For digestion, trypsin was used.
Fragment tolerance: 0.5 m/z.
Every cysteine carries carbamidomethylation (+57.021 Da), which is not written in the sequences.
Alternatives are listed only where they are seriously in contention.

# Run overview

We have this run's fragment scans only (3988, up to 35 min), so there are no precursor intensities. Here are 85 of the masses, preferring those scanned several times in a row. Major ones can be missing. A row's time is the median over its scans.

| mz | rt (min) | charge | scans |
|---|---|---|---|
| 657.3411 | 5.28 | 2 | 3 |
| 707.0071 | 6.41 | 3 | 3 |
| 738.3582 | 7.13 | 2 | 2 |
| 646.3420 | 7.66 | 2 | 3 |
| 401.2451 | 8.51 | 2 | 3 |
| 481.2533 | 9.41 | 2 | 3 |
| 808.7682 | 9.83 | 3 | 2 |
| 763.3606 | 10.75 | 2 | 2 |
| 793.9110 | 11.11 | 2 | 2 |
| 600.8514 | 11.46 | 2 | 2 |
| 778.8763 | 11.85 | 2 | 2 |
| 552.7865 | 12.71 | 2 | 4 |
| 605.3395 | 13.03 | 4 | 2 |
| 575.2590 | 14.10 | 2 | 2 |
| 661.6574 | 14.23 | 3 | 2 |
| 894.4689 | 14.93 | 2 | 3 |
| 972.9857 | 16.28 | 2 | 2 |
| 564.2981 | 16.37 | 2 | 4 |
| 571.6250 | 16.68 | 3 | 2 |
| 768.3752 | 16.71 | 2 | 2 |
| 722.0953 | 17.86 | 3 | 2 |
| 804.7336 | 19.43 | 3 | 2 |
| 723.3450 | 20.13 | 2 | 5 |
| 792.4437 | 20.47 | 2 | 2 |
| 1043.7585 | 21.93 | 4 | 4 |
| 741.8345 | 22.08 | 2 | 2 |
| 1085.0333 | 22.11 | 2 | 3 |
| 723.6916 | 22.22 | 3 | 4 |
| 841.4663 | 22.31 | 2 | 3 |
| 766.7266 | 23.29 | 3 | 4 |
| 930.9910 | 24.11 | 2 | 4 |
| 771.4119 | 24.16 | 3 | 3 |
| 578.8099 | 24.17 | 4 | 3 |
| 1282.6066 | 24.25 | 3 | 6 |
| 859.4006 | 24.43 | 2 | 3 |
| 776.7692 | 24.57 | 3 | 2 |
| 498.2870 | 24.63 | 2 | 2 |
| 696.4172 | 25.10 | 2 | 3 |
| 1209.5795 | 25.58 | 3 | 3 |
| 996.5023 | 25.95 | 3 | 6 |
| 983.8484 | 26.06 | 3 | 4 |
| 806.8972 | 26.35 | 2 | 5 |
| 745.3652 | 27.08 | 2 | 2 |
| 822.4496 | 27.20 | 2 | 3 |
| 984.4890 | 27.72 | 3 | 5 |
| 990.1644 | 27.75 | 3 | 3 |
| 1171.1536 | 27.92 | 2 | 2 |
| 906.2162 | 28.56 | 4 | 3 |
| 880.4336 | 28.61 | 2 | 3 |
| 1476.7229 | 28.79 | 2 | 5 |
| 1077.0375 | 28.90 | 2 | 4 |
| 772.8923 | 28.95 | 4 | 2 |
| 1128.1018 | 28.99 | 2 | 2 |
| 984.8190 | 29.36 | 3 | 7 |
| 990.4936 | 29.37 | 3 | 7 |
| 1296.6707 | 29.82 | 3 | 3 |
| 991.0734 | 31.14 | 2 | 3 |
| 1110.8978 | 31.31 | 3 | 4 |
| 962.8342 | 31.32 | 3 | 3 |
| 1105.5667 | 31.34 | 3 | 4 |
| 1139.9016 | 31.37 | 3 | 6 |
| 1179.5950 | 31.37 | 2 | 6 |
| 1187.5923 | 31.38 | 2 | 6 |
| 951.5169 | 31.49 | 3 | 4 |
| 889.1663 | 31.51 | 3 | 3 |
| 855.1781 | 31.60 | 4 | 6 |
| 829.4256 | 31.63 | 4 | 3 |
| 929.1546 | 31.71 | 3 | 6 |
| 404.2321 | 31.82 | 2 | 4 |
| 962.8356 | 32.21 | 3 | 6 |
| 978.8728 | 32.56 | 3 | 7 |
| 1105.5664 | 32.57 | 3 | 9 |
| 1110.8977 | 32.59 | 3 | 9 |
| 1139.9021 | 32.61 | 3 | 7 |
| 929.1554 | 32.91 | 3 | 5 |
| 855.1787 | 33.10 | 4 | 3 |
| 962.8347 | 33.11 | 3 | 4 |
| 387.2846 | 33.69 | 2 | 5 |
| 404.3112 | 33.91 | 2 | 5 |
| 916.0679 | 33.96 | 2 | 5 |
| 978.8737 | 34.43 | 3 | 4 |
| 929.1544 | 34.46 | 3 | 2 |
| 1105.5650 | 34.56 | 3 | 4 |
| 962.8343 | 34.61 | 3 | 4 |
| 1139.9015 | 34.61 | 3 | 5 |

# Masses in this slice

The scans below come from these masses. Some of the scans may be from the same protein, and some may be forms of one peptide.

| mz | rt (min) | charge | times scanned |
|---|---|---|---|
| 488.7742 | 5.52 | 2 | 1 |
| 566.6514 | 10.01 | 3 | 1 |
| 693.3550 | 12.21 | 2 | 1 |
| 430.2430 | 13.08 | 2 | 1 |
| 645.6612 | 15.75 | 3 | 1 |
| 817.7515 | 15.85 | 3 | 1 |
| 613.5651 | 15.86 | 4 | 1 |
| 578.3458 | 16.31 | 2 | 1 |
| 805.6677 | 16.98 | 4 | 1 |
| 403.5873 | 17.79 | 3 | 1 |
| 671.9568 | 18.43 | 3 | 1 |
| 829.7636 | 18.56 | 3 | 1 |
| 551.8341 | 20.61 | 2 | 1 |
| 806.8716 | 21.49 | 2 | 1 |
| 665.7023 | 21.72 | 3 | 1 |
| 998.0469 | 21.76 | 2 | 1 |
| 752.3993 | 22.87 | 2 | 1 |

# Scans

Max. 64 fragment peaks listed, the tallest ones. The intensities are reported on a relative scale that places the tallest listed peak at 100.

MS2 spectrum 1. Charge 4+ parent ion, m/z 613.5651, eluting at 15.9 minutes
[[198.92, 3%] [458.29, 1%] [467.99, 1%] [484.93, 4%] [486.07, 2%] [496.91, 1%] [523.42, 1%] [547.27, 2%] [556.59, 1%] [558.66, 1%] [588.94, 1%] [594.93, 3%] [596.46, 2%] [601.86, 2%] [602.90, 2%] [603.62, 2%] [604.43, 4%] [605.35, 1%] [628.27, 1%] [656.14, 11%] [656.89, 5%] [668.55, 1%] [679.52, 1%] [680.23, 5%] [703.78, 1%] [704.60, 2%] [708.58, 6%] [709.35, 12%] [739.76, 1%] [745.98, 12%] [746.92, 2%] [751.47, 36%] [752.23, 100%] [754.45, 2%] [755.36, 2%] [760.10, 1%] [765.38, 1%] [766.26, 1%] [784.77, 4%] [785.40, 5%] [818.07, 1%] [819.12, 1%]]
Likeliest peptide: VVESAIANAEHNEGADIDELKVK (90%)
Protein: Large ribosomal subunit protein uL22 (rplV, B2UEL4, Ralstonia pickettii)
Peak identities: 751.47: y21+++, 656.14: y18+++, 656.89: y12-H2O++, 784.77: y22+++, 198.92: b2

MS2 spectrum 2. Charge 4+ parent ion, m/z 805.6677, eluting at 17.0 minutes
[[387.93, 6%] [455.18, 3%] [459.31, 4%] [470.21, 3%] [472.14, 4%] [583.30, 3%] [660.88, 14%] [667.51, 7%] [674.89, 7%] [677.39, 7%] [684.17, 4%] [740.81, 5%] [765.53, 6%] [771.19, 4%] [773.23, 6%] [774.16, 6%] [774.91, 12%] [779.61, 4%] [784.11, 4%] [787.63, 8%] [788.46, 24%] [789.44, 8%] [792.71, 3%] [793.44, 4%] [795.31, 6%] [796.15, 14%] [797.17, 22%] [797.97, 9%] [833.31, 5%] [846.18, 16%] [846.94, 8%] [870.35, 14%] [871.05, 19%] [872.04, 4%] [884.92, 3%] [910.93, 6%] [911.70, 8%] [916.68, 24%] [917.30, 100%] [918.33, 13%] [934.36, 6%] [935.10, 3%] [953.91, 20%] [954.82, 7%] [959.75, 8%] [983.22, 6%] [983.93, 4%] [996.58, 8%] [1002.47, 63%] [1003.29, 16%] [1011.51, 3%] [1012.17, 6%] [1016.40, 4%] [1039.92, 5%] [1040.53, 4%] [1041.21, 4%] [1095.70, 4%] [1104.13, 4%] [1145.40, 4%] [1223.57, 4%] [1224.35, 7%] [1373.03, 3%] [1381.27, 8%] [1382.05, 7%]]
Likeliest peptide: SKGAQPDNSQQGPGKPNALGLVVSDLSDGARR (99%)
Protein: Probable periplasmic serine endoprotease DegP-like (R38712_01558, A0ABM9IKL3, Ralstonia pickettii)
Peak identities: 917.30: y27+++, 1002.47: y20-H2O++ or y30+++, 871.05: y8-H2O, 846.18: b17++ or y25+++, 660.88: y6, 870.35: y17++, 774.16: y7, 1039.92: y21++, 684.17: b7, 872.04: y8-H2O iso1, 472.14: b5, 1011.51: y20++

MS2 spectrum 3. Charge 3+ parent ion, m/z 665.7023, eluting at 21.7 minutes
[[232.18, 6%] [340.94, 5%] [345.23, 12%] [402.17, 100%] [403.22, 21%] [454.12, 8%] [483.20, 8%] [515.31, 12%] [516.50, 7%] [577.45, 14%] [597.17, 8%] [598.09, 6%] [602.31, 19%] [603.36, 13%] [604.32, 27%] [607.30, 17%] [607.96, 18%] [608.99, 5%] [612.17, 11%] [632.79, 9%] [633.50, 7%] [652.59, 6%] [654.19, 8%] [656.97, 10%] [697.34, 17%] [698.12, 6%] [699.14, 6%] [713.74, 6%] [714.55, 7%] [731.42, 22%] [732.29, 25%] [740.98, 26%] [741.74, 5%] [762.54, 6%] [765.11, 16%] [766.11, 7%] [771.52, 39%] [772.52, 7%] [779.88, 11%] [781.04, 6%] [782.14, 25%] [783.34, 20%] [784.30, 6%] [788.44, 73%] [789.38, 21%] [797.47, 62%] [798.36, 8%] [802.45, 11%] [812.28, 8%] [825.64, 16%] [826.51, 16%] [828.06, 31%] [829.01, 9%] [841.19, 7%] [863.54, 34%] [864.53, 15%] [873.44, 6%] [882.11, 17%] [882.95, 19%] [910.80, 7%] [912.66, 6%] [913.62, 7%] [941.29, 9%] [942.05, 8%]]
Likeliest peptide: IGVAIDNVPKDAAESLGLGR (99%)
Protein: Probable periplasmic serine endoprotease DegP-like (R38712_01558, A0ABM9IKL3, Ralstonia pickettii)
Peak identities: 402.17: y4, 788.44: b16-H2O++, 797.47: b16++, 771.52: y15++, 863.54: y17++, 828.06: y16++, 740.98: b15++, 731.42: y7, 403.22: y4 iso1, 882.95: b18++, 602.31: y6, 697.34: b14++, 607.30: y12++, 345.23: y3, 515.31: y5, 802.45: y8, 656.97: y13++, 632.79: b13++, 454.12: b5, 713.74: y14++, 873.44: y9, 232.18: y2

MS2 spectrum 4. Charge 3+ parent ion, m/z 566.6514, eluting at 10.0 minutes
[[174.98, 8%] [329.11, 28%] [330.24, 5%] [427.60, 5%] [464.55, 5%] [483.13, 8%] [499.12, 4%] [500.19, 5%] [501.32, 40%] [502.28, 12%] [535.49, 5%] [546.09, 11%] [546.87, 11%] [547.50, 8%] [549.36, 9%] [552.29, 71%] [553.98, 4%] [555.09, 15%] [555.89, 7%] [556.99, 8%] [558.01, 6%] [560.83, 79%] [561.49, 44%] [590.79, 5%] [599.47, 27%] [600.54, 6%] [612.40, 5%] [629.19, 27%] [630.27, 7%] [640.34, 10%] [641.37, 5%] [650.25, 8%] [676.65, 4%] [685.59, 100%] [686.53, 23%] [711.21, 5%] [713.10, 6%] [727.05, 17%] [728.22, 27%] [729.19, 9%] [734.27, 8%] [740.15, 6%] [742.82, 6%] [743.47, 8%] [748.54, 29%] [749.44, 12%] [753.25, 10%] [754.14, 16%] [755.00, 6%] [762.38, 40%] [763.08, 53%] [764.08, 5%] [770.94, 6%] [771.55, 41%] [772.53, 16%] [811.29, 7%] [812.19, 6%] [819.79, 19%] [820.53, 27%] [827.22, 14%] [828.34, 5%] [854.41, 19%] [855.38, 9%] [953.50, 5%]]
Likeliest peptide: RGDATQVVTLRPSAAR (99%)
Protein: Probable periplasmic serine endoprotease DegP-like (R38712_01558, A0ABM9IKL3, Ralstonia pickettii)
Peak identities: 685.59: y13++, 560.83: prec-H2O+++, 771.55: y15++, 501.32: y5 or b5, 762.38: b15++, 329.11: b3, 629.19: b6, 599.47: y11++ or b11++, 728.22: b7, 854.41: y8-NH3, 727.05: b14++, 827.22: b8, 753.25: b15-H2O++ or y7-NH3, 640.34: y6-NH3, 729.19: b7 iso1, 855.38: y8-NH3 iso1, 650.25: y12++, 174.98: y1, 630.27: b6 iso1, 742.82: y14++, 828.34: b8 iso1, 711.21: b7-NH3, 641.37: y6-NH3 iso1, 535.49: y10++

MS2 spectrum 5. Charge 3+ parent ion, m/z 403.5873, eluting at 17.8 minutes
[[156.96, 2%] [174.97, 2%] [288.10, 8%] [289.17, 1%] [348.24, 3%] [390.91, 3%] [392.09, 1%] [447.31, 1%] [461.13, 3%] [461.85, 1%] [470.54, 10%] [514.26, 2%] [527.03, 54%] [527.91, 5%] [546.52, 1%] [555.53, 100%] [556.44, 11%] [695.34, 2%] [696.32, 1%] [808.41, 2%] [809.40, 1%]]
Likeliest peptide: VGIRPGDLILR (99%)
Protein: Probable periplasmic serine endoprotease DegP-like (R38712_01558, A0ABM9IKL3, Ralstonia pickettii)
Peak identities: 555.53: y10++, 527.03: y9++, 470.54: y8++, 288.10: y2, 348.24: b7++, 808.41: b8, 695.34: b7, 156.96: b2, 174.97: y1, 514.26: y4, 809.40: b8 iso1, 696.32: b7 iso1

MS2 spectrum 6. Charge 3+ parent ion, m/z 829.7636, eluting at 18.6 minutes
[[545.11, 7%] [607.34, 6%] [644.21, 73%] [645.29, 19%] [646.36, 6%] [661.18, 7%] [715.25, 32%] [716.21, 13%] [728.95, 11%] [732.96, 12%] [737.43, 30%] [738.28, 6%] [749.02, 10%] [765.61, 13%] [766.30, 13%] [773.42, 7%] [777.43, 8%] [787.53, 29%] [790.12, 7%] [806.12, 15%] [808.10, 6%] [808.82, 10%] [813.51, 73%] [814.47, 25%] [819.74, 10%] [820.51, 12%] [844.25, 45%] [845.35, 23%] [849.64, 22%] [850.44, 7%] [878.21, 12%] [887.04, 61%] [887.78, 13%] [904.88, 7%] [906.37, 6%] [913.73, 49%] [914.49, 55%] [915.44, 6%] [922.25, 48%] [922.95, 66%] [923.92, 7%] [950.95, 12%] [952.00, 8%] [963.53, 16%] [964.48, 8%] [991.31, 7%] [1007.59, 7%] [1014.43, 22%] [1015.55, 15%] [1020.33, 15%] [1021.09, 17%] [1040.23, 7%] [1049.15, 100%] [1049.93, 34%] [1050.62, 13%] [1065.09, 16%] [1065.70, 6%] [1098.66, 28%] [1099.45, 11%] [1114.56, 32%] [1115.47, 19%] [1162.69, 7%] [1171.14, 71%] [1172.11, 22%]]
Likeliest peptide: GAYVGNVESGGPADKAGIEAGDIVLK (99%)
Protein: Probable periplasmic serine endoprotease DegP-like (R38712_01558, A0ABM9IKL3, Ralstonia pickettii)
Peak identities: 1049.15: y22++, 644.21: y6, 1171.14: b25++, 887.04: b19++, 913.73: y19++, 922.25: b20++, 844.25: y8, 1114.56: b24++, 715.25: y7, 737.43: b16++, 1098.66: y23++, 845.35: y8 iso1, 1014.43: y10, 849.64: y18++, 645.29: y6 iso1, 963.53: y20++, 1065.09: b23++, 1020.33: y21++, 806.12: y17++, 1015.55: y10 iso1, 765.61: b17++, 716.21: y7 iso1, 950.95: b21++, 749.02: y15++, 777.43: y16++, 545.11: b6-NH3, 790.12: b8, 661.18: b7, 904.88: y19-H2O++, 991.31: b11, 607.34: y12++

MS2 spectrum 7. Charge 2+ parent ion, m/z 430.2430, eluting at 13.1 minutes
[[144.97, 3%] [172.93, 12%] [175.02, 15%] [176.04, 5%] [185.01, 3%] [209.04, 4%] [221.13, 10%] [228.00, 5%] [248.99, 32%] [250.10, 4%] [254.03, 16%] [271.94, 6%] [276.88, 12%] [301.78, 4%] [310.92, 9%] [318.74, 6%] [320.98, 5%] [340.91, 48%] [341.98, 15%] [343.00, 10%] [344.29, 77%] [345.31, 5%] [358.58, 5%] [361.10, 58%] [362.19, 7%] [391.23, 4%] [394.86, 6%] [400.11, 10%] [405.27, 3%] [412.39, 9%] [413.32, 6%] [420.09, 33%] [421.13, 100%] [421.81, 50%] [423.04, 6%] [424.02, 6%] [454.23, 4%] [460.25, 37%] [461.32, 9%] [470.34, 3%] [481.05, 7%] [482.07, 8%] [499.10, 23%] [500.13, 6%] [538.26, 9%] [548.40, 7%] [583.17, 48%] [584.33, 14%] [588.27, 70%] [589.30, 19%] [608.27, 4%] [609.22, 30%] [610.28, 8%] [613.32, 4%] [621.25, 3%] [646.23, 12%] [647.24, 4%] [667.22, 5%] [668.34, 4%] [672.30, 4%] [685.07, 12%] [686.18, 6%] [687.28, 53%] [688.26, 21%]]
Likeliest peptide: ATVQVWR (99%)
Protein: Probable periplasmic serine endoprotease DegP-like (R38712_01558, A0ABM9IKL3, Ralstonia pickettii)
Peak identities: 421.13: prec-H2O++, 344.29: y5++, 588.27: y4, 361.10: y2, 687.28: y5, 460.25: y3, 499.10: b5, 688.26: y5 iso1, 589.30: y4 iso1, 254.03: b3-H2O, 175.02: y1, 172.93: b2, 400.11: b4, 461.32: y3 iso1, 482.07: b5-NH3, 362.19: y2 iso1, 500.13: b5 iso1, 667.22: b6-H2O, 144.97: a2

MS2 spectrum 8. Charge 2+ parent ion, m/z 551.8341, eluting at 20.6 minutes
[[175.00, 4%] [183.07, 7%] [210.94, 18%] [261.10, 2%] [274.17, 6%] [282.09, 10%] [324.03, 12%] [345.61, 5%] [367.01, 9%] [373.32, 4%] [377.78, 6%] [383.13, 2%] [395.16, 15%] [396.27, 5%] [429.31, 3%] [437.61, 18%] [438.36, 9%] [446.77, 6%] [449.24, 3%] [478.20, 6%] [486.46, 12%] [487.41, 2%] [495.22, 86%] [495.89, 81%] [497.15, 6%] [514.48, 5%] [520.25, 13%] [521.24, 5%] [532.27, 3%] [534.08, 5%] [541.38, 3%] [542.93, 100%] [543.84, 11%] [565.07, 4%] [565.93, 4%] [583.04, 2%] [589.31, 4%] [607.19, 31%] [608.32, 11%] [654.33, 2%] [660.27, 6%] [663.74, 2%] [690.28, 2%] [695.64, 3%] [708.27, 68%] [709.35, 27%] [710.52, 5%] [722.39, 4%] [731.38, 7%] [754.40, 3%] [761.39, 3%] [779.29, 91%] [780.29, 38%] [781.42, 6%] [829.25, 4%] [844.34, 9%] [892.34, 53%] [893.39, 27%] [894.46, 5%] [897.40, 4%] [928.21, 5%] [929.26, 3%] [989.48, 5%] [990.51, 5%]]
Likeliest peptide: LPIATSFVVR (99%)
Protein: Large ribosomal subunit protein uL16 (rplP, B2UEL2, Ralstonia pickettii)
Peak identities: 542.93: prec-H2O++, 779.29: y7, 495.22: y9++, 708.27: y6, 892.34: y8, 780.29: y7 iso1, 607.19: y5, 709.35: y6 iso1, 893.39: y8 iso1, 210.94: b2, 437.61: y8-H2O++, 395.16: b4, 520.25: y4, 324.03: b3, 608.32: y5 iso1, 367.01: a4, 183.07: a2, 478.20: b5-H2O, 274.17: y2, 396.27: b4 iso1, 989.48: y9, 521.24: y4 iso1, 175.00: y1, 829.25: b8, 690.28: y6-H2O

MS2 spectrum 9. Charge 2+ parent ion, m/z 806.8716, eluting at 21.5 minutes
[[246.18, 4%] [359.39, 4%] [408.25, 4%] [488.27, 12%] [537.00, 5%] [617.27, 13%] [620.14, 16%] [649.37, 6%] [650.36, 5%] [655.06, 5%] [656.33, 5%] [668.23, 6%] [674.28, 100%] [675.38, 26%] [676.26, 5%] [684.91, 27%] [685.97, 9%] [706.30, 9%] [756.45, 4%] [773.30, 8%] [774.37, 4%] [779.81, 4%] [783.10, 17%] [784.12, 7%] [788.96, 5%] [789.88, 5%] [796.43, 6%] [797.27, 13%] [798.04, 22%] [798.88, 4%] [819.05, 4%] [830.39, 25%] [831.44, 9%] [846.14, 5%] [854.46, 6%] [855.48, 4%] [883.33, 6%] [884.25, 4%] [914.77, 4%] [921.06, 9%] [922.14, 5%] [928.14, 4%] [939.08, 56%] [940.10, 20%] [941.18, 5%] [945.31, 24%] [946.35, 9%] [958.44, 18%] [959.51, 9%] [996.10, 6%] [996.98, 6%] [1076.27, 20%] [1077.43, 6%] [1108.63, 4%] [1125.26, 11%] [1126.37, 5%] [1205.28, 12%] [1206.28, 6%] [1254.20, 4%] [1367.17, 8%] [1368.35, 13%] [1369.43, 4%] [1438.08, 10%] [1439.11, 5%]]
Likeliest peptide: MLYEMDGVGEELAR (99%)
Protein: Large ribosomal subunit protein uL16 (rplP, B2UEL2, Ralstonia pickettii)
Peak identities: 674.28: y6, 939.08: b8, 684.91: y12++, 675.38: y6 iso1, 830.39: y8, 945.31: y9, 1076.27: y10, 940.10: b8 iso1, 783.10: b6, 617.27: y5, 1368.35: y12, 1205.28: y11, 488.27: y4, 1125.26: b10, 946.35: y9 iso1, 831.44: y8 iso1, 921.06: b8-H2O, 773.30: y7, 784.12: b6 iso1, 1206.28: y11 iso1, 668.23: b5, 1077.43: y10 iso1, 996.10: b9, 1126.37: b10 iso1, 922.14: b8-H2O iso1, 537.00: b4, 246.18: y2, 774.37: y7 iso1, 1369.43: y12 iso1, 1254.20: b11

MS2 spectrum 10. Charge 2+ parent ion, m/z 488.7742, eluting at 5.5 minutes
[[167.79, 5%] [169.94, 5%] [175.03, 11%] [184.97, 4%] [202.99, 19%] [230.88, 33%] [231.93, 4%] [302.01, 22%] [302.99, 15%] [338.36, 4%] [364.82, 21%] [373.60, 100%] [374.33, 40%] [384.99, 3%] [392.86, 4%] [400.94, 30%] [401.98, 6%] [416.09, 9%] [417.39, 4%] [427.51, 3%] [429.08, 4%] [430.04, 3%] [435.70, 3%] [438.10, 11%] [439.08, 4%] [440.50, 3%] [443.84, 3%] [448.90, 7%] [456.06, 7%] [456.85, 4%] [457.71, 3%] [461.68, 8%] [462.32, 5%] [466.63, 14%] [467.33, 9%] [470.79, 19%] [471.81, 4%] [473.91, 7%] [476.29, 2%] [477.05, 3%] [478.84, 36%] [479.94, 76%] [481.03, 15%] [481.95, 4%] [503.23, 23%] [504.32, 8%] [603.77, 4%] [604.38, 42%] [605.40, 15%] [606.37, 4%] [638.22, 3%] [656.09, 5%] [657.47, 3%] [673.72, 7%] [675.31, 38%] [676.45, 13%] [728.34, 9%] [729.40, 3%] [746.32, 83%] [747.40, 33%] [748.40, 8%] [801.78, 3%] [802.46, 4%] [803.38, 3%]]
Likeliest peptide: TEAATSLKR (99%)
Protein: Small ribosomal subunit protein uS17 (rpsQ, B2UEL0, Ralstonia pickettii)
Peak identities: 373.60: y7++, 746.32: y7, 479.94: prec-H2O++, 604.38: y5, 675.31: y6, 230.88: b2, 747.40: y7 iso1, 503.23: y4, 302.01: b3, 364.82: y7-H2O++, 202.99: a2, 605.40: y5 iso1, 676.45: y6 iso1, 438.10: y8++, 175.03: y1, 416.09: y3, 728.34: y7-H2O, 504.32: y4 iso1, 456.06: b5-H2O, 802.46: b8

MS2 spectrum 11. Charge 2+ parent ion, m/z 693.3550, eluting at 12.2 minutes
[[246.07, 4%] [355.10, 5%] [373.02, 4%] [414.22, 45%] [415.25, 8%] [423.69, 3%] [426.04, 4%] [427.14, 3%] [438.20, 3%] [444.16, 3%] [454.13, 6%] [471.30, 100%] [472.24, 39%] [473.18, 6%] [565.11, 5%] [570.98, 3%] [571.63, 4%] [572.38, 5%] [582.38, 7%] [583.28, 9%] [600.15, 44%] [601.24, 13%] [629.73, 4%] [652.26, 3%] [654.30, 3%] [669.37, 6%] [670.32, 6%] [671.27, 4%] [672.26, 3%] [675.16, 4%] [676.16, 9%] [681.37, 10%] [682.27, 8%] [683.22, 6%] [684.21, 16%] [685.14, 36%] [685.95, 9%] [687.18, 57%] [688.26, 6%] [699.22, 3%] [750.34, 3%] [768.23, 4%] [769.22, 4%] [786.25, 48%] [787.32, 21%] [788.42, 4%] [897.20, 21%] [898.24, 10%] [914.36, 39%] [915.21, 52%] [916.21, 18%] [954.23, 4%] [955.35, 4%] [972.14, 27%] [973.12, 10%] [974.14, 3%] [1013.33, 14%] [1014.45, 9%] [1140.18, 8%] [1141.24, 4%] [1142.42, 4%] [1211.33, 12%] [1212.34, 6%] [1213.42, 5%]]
Likeliest peptide: SGVEVQVSEGPAAR (99%)
Protein: Probable periplasmic serine endoprotease DegP-like (R38712_01558, A0ABM9IKL3, Ralstonia pickettii)
Peak identities: 471.30: y5, 687.18: y7, 915.21: b9, 786.25: y8, 414.22: y4, 600.15: y6 or b6, 914.36: y9, 685.14: prec-NH3++, 972.14: b10, 787.32: y8 iso1, 897.20: b9-H2O or y9-NH3, 916.21: b9 iso1, 684.21: prec-H2O++, 1013.33: y10, 1211.33: b13, 681.37: b7-H2O, 973.12: b10 iso1, 1014.45: y10 iso1, 583.28: b6-NH3 or y6-NH3, 415.25: y4 iso1, 688.26: y7 iso1, 1212.34: b13 iso1, 355.10: b4-H2O, 1142.42: y11, 954.23: b10-H2O, 246.07: y2, 571.63: y11++, 373.02: b4, 444.16: a5, 699.22: b7

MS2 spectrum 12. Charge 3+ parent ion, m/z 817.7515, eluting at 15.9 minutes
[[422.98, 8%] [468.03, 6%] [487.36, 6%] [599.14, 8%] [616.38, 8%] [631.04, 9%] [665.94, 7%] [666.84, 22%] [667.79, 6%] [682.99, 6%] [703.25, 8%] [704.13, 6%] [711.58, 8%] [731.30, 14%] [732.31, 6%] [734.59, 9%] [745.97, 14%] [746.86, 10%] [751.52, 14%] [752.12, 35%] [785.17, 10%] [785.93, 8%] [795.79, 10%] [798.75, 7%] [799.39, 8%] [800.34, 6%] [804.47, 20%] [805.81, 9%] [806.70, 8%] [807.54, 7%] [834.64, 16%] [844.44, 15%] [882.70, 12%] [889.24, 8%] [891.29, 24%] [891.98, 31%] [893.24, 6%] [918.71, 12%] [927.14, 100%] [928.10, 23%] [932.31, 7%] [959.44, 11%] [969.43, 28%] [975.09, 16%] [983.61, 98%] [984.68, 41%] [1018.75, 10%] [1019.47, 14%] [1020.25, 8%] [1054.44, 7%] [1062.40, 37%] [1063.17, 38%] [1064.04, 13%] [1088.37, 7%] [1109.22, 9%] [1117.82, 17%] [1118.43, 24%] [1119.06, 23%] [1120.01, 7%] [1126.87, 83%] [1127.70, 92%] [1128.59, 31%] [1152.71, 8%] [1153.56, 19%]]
Likeliest peptide: VVESAIANAEHNEGADIDELKVK (99%)
Protein: Large ribosomal subunit protein uL22 (rplV, B2UEL4, Ralstonia pickettii)
Peak identities: 927.14: y17++, 983.61: y18++, 1126.87: y21++, 1062.40: y20++, 752.12: y21+++, 891.29: y16++, 804.47: b16++, 1153.56: b22++, 834.64: y15++, 844.44: y7, 731.30: y6, 1019.47: y19++, 959.44: y8, 734.59: y13++, 599.14: b6, 422.98: y7++, 711.58: b14++, 616.38: y5, 665.94: y12++, 798.75: y14++, 682.99: b13++, 487.36: y4, 732.31: y6 iso1

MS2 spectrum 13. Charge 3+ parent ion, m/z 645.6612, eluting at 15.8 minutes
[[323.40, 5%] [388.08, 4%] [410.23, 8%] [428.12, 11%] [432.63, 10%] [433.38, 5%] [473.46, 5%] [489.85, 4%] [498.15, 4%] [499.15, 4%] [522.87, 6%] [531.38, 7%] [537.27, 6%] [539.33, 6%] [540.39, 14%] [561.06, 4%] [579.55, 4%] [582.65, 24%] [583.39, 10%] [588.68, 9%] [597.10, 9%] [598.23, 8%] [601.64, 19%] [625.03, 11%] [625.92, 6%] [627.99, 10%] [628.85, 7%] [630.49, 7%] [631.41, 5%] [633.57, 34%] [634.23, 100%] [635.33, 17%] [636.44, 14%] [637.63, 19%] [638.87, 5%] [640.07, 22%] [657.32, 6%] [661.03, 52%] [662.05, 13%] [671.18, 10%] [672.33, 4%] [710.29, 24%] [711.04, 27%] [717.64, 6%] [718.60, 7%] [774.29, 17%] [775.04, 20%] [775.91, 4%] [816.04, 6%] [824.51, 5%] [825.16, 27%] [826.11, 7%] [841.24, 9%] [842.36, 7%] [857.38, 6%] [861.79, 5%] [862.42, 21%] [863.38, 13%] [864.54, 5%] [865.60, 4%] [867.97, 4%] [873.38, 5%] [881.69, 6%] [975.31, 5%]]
Likeliest peptide: DGNTQVYLVNADGSGLRR (99%)
Protein: Tol-Pal system protein TolB (tolB, A0A2P4RII6, Ralstonia pickettii)
Peak identities: 661.03: y12++, 825.16: y15++, 710.29: y13++, 774.29: y14++, 522.87: y10++, 473.46: y9++, 499.15: b5-NH3, 498.15: b5-H2O, 388.08: b4

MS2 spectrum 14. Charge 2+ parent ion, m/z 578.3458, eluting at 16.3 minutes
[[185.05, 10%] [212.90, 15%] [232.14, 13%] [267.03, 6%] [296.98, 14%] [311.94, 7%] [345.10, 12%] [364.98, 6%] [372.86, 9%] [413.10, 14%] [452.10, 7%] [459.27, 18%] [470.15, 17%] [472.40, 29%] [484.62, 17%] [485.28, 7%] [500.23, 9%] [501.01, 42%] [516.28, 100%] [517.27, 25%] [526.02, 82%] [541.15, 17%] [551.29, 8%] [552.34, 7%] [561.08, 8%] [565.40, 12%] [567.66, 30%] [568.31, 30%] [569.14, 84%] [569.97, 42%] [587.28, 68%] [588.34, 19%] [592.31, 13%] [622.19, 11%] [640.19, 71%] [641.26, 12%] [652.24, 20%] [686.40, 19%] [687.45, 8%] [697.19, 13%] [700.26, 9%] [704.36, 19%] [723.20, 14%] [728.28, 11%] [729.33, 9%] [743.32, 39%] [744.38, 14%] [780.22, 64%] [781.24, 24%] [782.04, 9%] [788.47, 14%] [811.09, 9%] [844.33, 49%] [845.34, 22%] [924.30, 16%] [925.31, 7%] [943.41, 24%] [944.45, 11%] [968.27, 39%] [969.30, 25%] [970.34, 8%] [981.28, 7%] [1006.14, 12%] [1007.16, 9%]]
Likeliest peptide: VLVTGVAGNLGR (99%)
Protein: Uronate dehydrogenase (udh_1, A0ABM9IH95, Ralstonia pickettii)
Peak identities: 516.28: y5, 640.19: b7, 587.28: y6, 844.33: y9, 743.32: y8, 472.40: y10++, 517.27: y5 iso1, 943.41: y10, 845.34: y9 iso1, 588.34: y6 iso1, 686.40: y7, 459.27: y4, 470.15: b5, 924.30: b10, 212.90: b2, 413.10: b4, 744.38: y8 iso1, 232.14: y2, 697.19: b8, 641.26: b7 iso1, 345.10: y3, 944.45: y10 iso1, 622.19: b7-H2O, 185.05: a2, 551.29: b6-H2O, 687.45: y7 iso1, 452.10: b5-H2O, 311.94: b3, 981.28: b11

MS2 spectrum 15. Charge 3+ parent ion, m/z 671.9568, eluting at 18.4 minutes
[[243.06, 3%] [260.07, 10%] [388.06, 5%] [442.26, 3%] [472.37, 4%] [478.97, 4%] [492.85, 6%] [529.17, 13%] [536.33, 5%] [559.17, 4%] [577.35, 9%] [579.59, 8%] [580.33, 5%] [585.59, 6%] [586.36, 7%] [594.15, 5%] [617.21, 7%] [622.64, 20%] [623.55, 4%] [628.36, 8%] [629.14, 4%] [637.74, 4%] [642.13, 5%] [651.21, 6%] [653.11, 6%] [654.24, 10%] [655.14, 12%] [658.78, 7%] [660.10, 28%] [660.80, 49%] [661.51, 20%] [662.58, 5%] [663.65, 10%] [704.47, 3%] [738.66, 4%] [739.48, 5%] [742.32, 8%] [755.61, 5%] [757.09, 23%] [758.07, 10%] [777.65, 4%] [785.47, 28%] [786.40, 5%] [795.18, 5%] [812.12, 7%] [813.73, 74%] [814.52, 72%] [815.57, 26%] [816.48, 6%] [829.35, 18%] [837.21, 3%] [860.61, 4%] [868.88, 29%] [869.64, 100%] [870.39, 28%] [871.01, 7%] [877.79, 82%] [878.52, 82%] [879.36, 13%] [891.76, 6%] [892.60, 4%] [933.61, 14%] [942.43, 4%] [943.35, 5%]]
Likeliest peptide: MQQGGPNDDDMAEFFRR (99%)
Protein: Probable periplasmic serine endoprotease DegP-like (R38712_01558, A0ABM9IKL3, Ralstonia pickettii)
Peak identities: 877.79: y15++, 813.73: y14++, 868.88: y15-H2O++, 785.47: y13++, 757.09: y12++, 260.07: b2, 388.06: b3, 943.35: b9, 536.33: y8++, 243.06: b2-NH3

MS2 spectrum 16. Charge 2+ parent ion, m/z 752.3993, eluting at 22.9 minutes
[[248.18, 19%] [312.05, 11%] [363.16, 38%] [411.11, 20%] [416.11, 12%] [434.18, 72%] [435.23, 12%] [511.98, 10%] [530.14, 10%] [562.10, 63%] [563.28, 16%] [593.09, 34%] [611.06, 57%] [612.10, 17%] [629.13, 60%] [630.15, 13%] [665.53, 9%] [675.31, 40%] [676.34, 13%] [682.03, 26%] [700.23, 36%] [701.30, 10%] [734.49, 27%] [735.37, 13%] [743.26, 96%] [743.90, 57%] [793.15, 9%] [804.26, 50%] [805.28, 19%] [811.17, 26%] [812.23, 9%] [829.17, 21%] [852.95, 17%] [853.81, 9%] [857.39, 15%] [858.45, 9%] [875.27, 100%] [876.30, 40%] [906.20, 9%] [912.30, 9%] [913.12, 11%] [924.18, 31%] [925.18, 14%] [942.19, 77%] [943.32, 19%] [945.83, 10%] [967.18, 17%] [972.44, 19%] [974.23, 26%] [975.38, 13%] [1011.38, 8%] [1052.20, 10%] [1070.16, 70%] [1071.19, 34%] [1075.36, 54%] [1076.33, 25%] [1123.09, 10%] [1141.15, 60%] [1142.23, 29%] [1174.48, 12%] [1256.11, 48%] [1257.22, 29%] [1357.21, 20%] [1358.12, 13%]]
Likeliest peptide: DLTVTVAELQADTK (99%)
Protein: Probable periplasmic serine endoprotease DegP-like (R38712_01558, A0ABM9IKL3, Ralstonia pickettii)
Peak identities: 875.27: y8, 743.26: prec-H2O++, 942.19: b9, 434.18: y4, 1070.16: b10, 562.10: y5, 629.13: b6, 611.06: b6-H2O, 1075.36: y10, 804.26: y7, 675.31: y6, 876.30: y8 iso1, 363.16: y3, 700.23: b7, 1071.19: b10 iso1, 974.23: y9, 811.17: b8-H2O, 1076.33: y10 iso1, 829.17: b8, 411.11: b4-H2O, 805.28: y7 iso1, 943.32: b9 iso1, 248.18: y2, 612.10: b6-H2O iso1, 563.28: y5 iso1, 630.15: b6 iso1, 975.38: y9 iso1, 676.34: y6 iso1, 435.23: y4 iso1, 416.11: y4-H2O, 1174.48: y11, 312.05: b3-H2O, 511.98: b5-H2O, 530.14: b5, 701.30: b7 iso1, 812.23: b8-H2O iso1

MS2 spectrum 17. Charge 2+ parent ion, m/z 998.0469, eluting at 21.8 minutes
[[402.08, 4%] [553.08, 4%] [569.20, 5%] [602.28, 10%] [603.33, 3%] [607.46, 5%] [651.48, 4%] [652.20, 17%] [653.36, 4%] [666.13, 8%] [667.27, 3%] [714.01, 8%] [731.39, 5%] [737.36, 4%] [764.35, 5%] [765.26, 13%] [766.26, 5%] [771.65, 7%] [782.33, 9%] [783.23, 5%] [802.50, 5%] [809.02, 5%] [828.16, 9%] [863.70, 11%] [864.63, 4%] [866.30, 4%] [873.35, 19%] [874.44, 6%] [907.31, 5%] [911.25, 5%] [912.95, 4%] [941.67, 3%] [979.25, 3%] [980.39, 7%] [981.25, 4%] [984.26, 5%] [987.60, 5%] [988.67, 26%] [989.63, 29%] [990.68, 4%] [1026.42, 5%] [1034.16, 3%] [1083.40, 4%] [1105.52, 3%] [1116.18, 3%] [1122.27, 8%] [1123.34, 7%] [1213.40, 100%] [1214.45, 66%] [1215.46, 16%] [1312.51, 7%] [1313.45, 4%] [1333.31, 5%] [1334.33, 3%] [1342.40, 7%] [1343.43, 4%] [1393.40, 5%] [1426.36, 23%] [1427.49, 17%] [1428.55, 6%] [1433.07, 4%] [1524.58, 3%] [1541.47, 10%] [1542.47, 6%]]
The same neutral mass as scan 3, in a different charge state and at about the same time. Shared peaks include that scan's y4, y6, y7, y9, y16++ and y17++.
Likeliest peptide: IGVAIDNVPKDAAESLGLGR (99%)
Protein: Probable periplasmic serine endoprotease DegP-like (R38712_01558, A0ABM9IKL3, Ralstonia pickettii)
Peak identities: 1213.40: y12, 1214.45: y12 iso1, 988.67: prec-H2O++, 1426.36: y14, 873.35: y9, 1427.49: y14 iso1, 765.26: b8-NH3, 863.70: y17++, 602.28: y6, 1541.47: y15, 782.33: b8, 828.16: y16++, 1122.27: b11, 666.13: b7-NH3, 1312.51: y13, 1123.34: b11 iso1, 1542.47: y15 iso1, 874.44: y9 iso1, 1393.40: b14, 731.39: y7, 764.35: b8-H2O, 783.23: b8 iso1, 569.20: b6, 766.26: b8-NH3 iso1, 1313.45: y13 iso1, 402.08: y4, 912.95: y18++, 1524.58: y15-NH3, 1105.52: b11-NH3, 603.33: y6 iso1, 667.27: b7-NH3 iso1

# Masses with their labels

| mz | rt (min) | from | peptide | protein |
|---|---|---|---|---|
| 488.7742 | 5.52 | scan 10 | TEAATSLKR | rpsQ |
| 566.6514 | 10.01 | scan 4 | RGDATQVVTLRPSAAR | Probable periplasmic serine endoprotease DegP-like (A0ABM9IKL3) |
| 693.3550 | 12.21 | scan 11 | SGVEVQVSEGPAAR | Probable periplasmic serine endoprotease DegP-like (A0ABM9IKL3) |
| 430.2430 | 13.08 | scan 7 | ATVQVWR | Probable periplasmic serine endoprotease DegP-like (A0ABM9IKL3) |
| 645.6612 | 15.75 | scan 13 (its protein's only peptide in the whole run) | DGNTQVYLVNADGSGLRR | tolB (rests on one peptide) |
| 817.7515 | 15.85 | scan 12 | VVESAIANAEHNEGADIDELKVK | rplV |
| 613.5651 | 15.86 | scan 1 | VVESAIANAEHNEGADIDELKVK | rplV |
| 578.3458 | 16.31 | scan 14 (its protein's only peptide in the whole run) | VLVTGVAGNLGR | Uronate dehydrogenase (A0ABM9IH95) (rests on one peptide) |
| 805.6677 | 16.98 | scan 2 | SKGAQPDNSQQGPGKPNALGLVVSDLSDGARR | Probable periplasmic serine endoprotease DegP-like (A0ABM9IKL3) |
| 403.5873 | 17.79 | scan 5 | VGIRPGDLILR | Probable periplasmic serine endoprotease DegP-like (A0ABM9IKL3) |
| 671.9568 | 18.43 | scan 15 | MQQGGPNDDDMAEFFRR | Probable periplasmic serine endoprotease DegP-like (A0ABM9IKL3) |
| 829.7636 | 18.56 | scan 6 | GAYVGNVESGGPADKAGIEAGDIVLK | Probable periplasmic serine endoprotease DegP-like (A0ABM9IKL3) |
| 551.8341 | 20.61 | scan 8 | LPIATSFVVR | rplP |
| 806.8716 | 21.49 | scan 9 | MLYEMDGVGEELAR | rplP |
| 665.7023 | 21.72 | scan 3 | IGVAIDNVPKDAAESLGLGR | Probable periplasmic serine endoprotease DegP-like (A0ABM9IKL3) |
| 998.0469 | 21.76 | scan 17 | IGVAIDNVPKDAAESLGLGR | Probable periplasmic serine endoprotease DegP-like (A0ABM9IKL3) |
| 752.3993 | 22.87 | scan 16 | DLTVTVAELQADTK | Probable periplasmic serine endoprotease DegP-like (A0ABM9IKL3) |

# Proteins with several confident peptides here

- Scans 2, 3, 4, 5, 6, 7, 11, 15, 16 and 17: 9 peptides of Probable periplasmic serine endoprotease DegP-like (R38712_01558, A0ABM9IKL3, Ralstonia pickettii). These scans cover residues 69-85, 289-308, 311-336, 361-367, 373-386, 391-422, 428-452 and 483-498 of its 503 residues.
- Scans 8 and 9: 2 peptides of Large ribosomal subunit protein uL16 (rplP, B2UEL2, Ralstonia pickettii). These scans cover residues 102-115 and 125-134 of its 138 residues.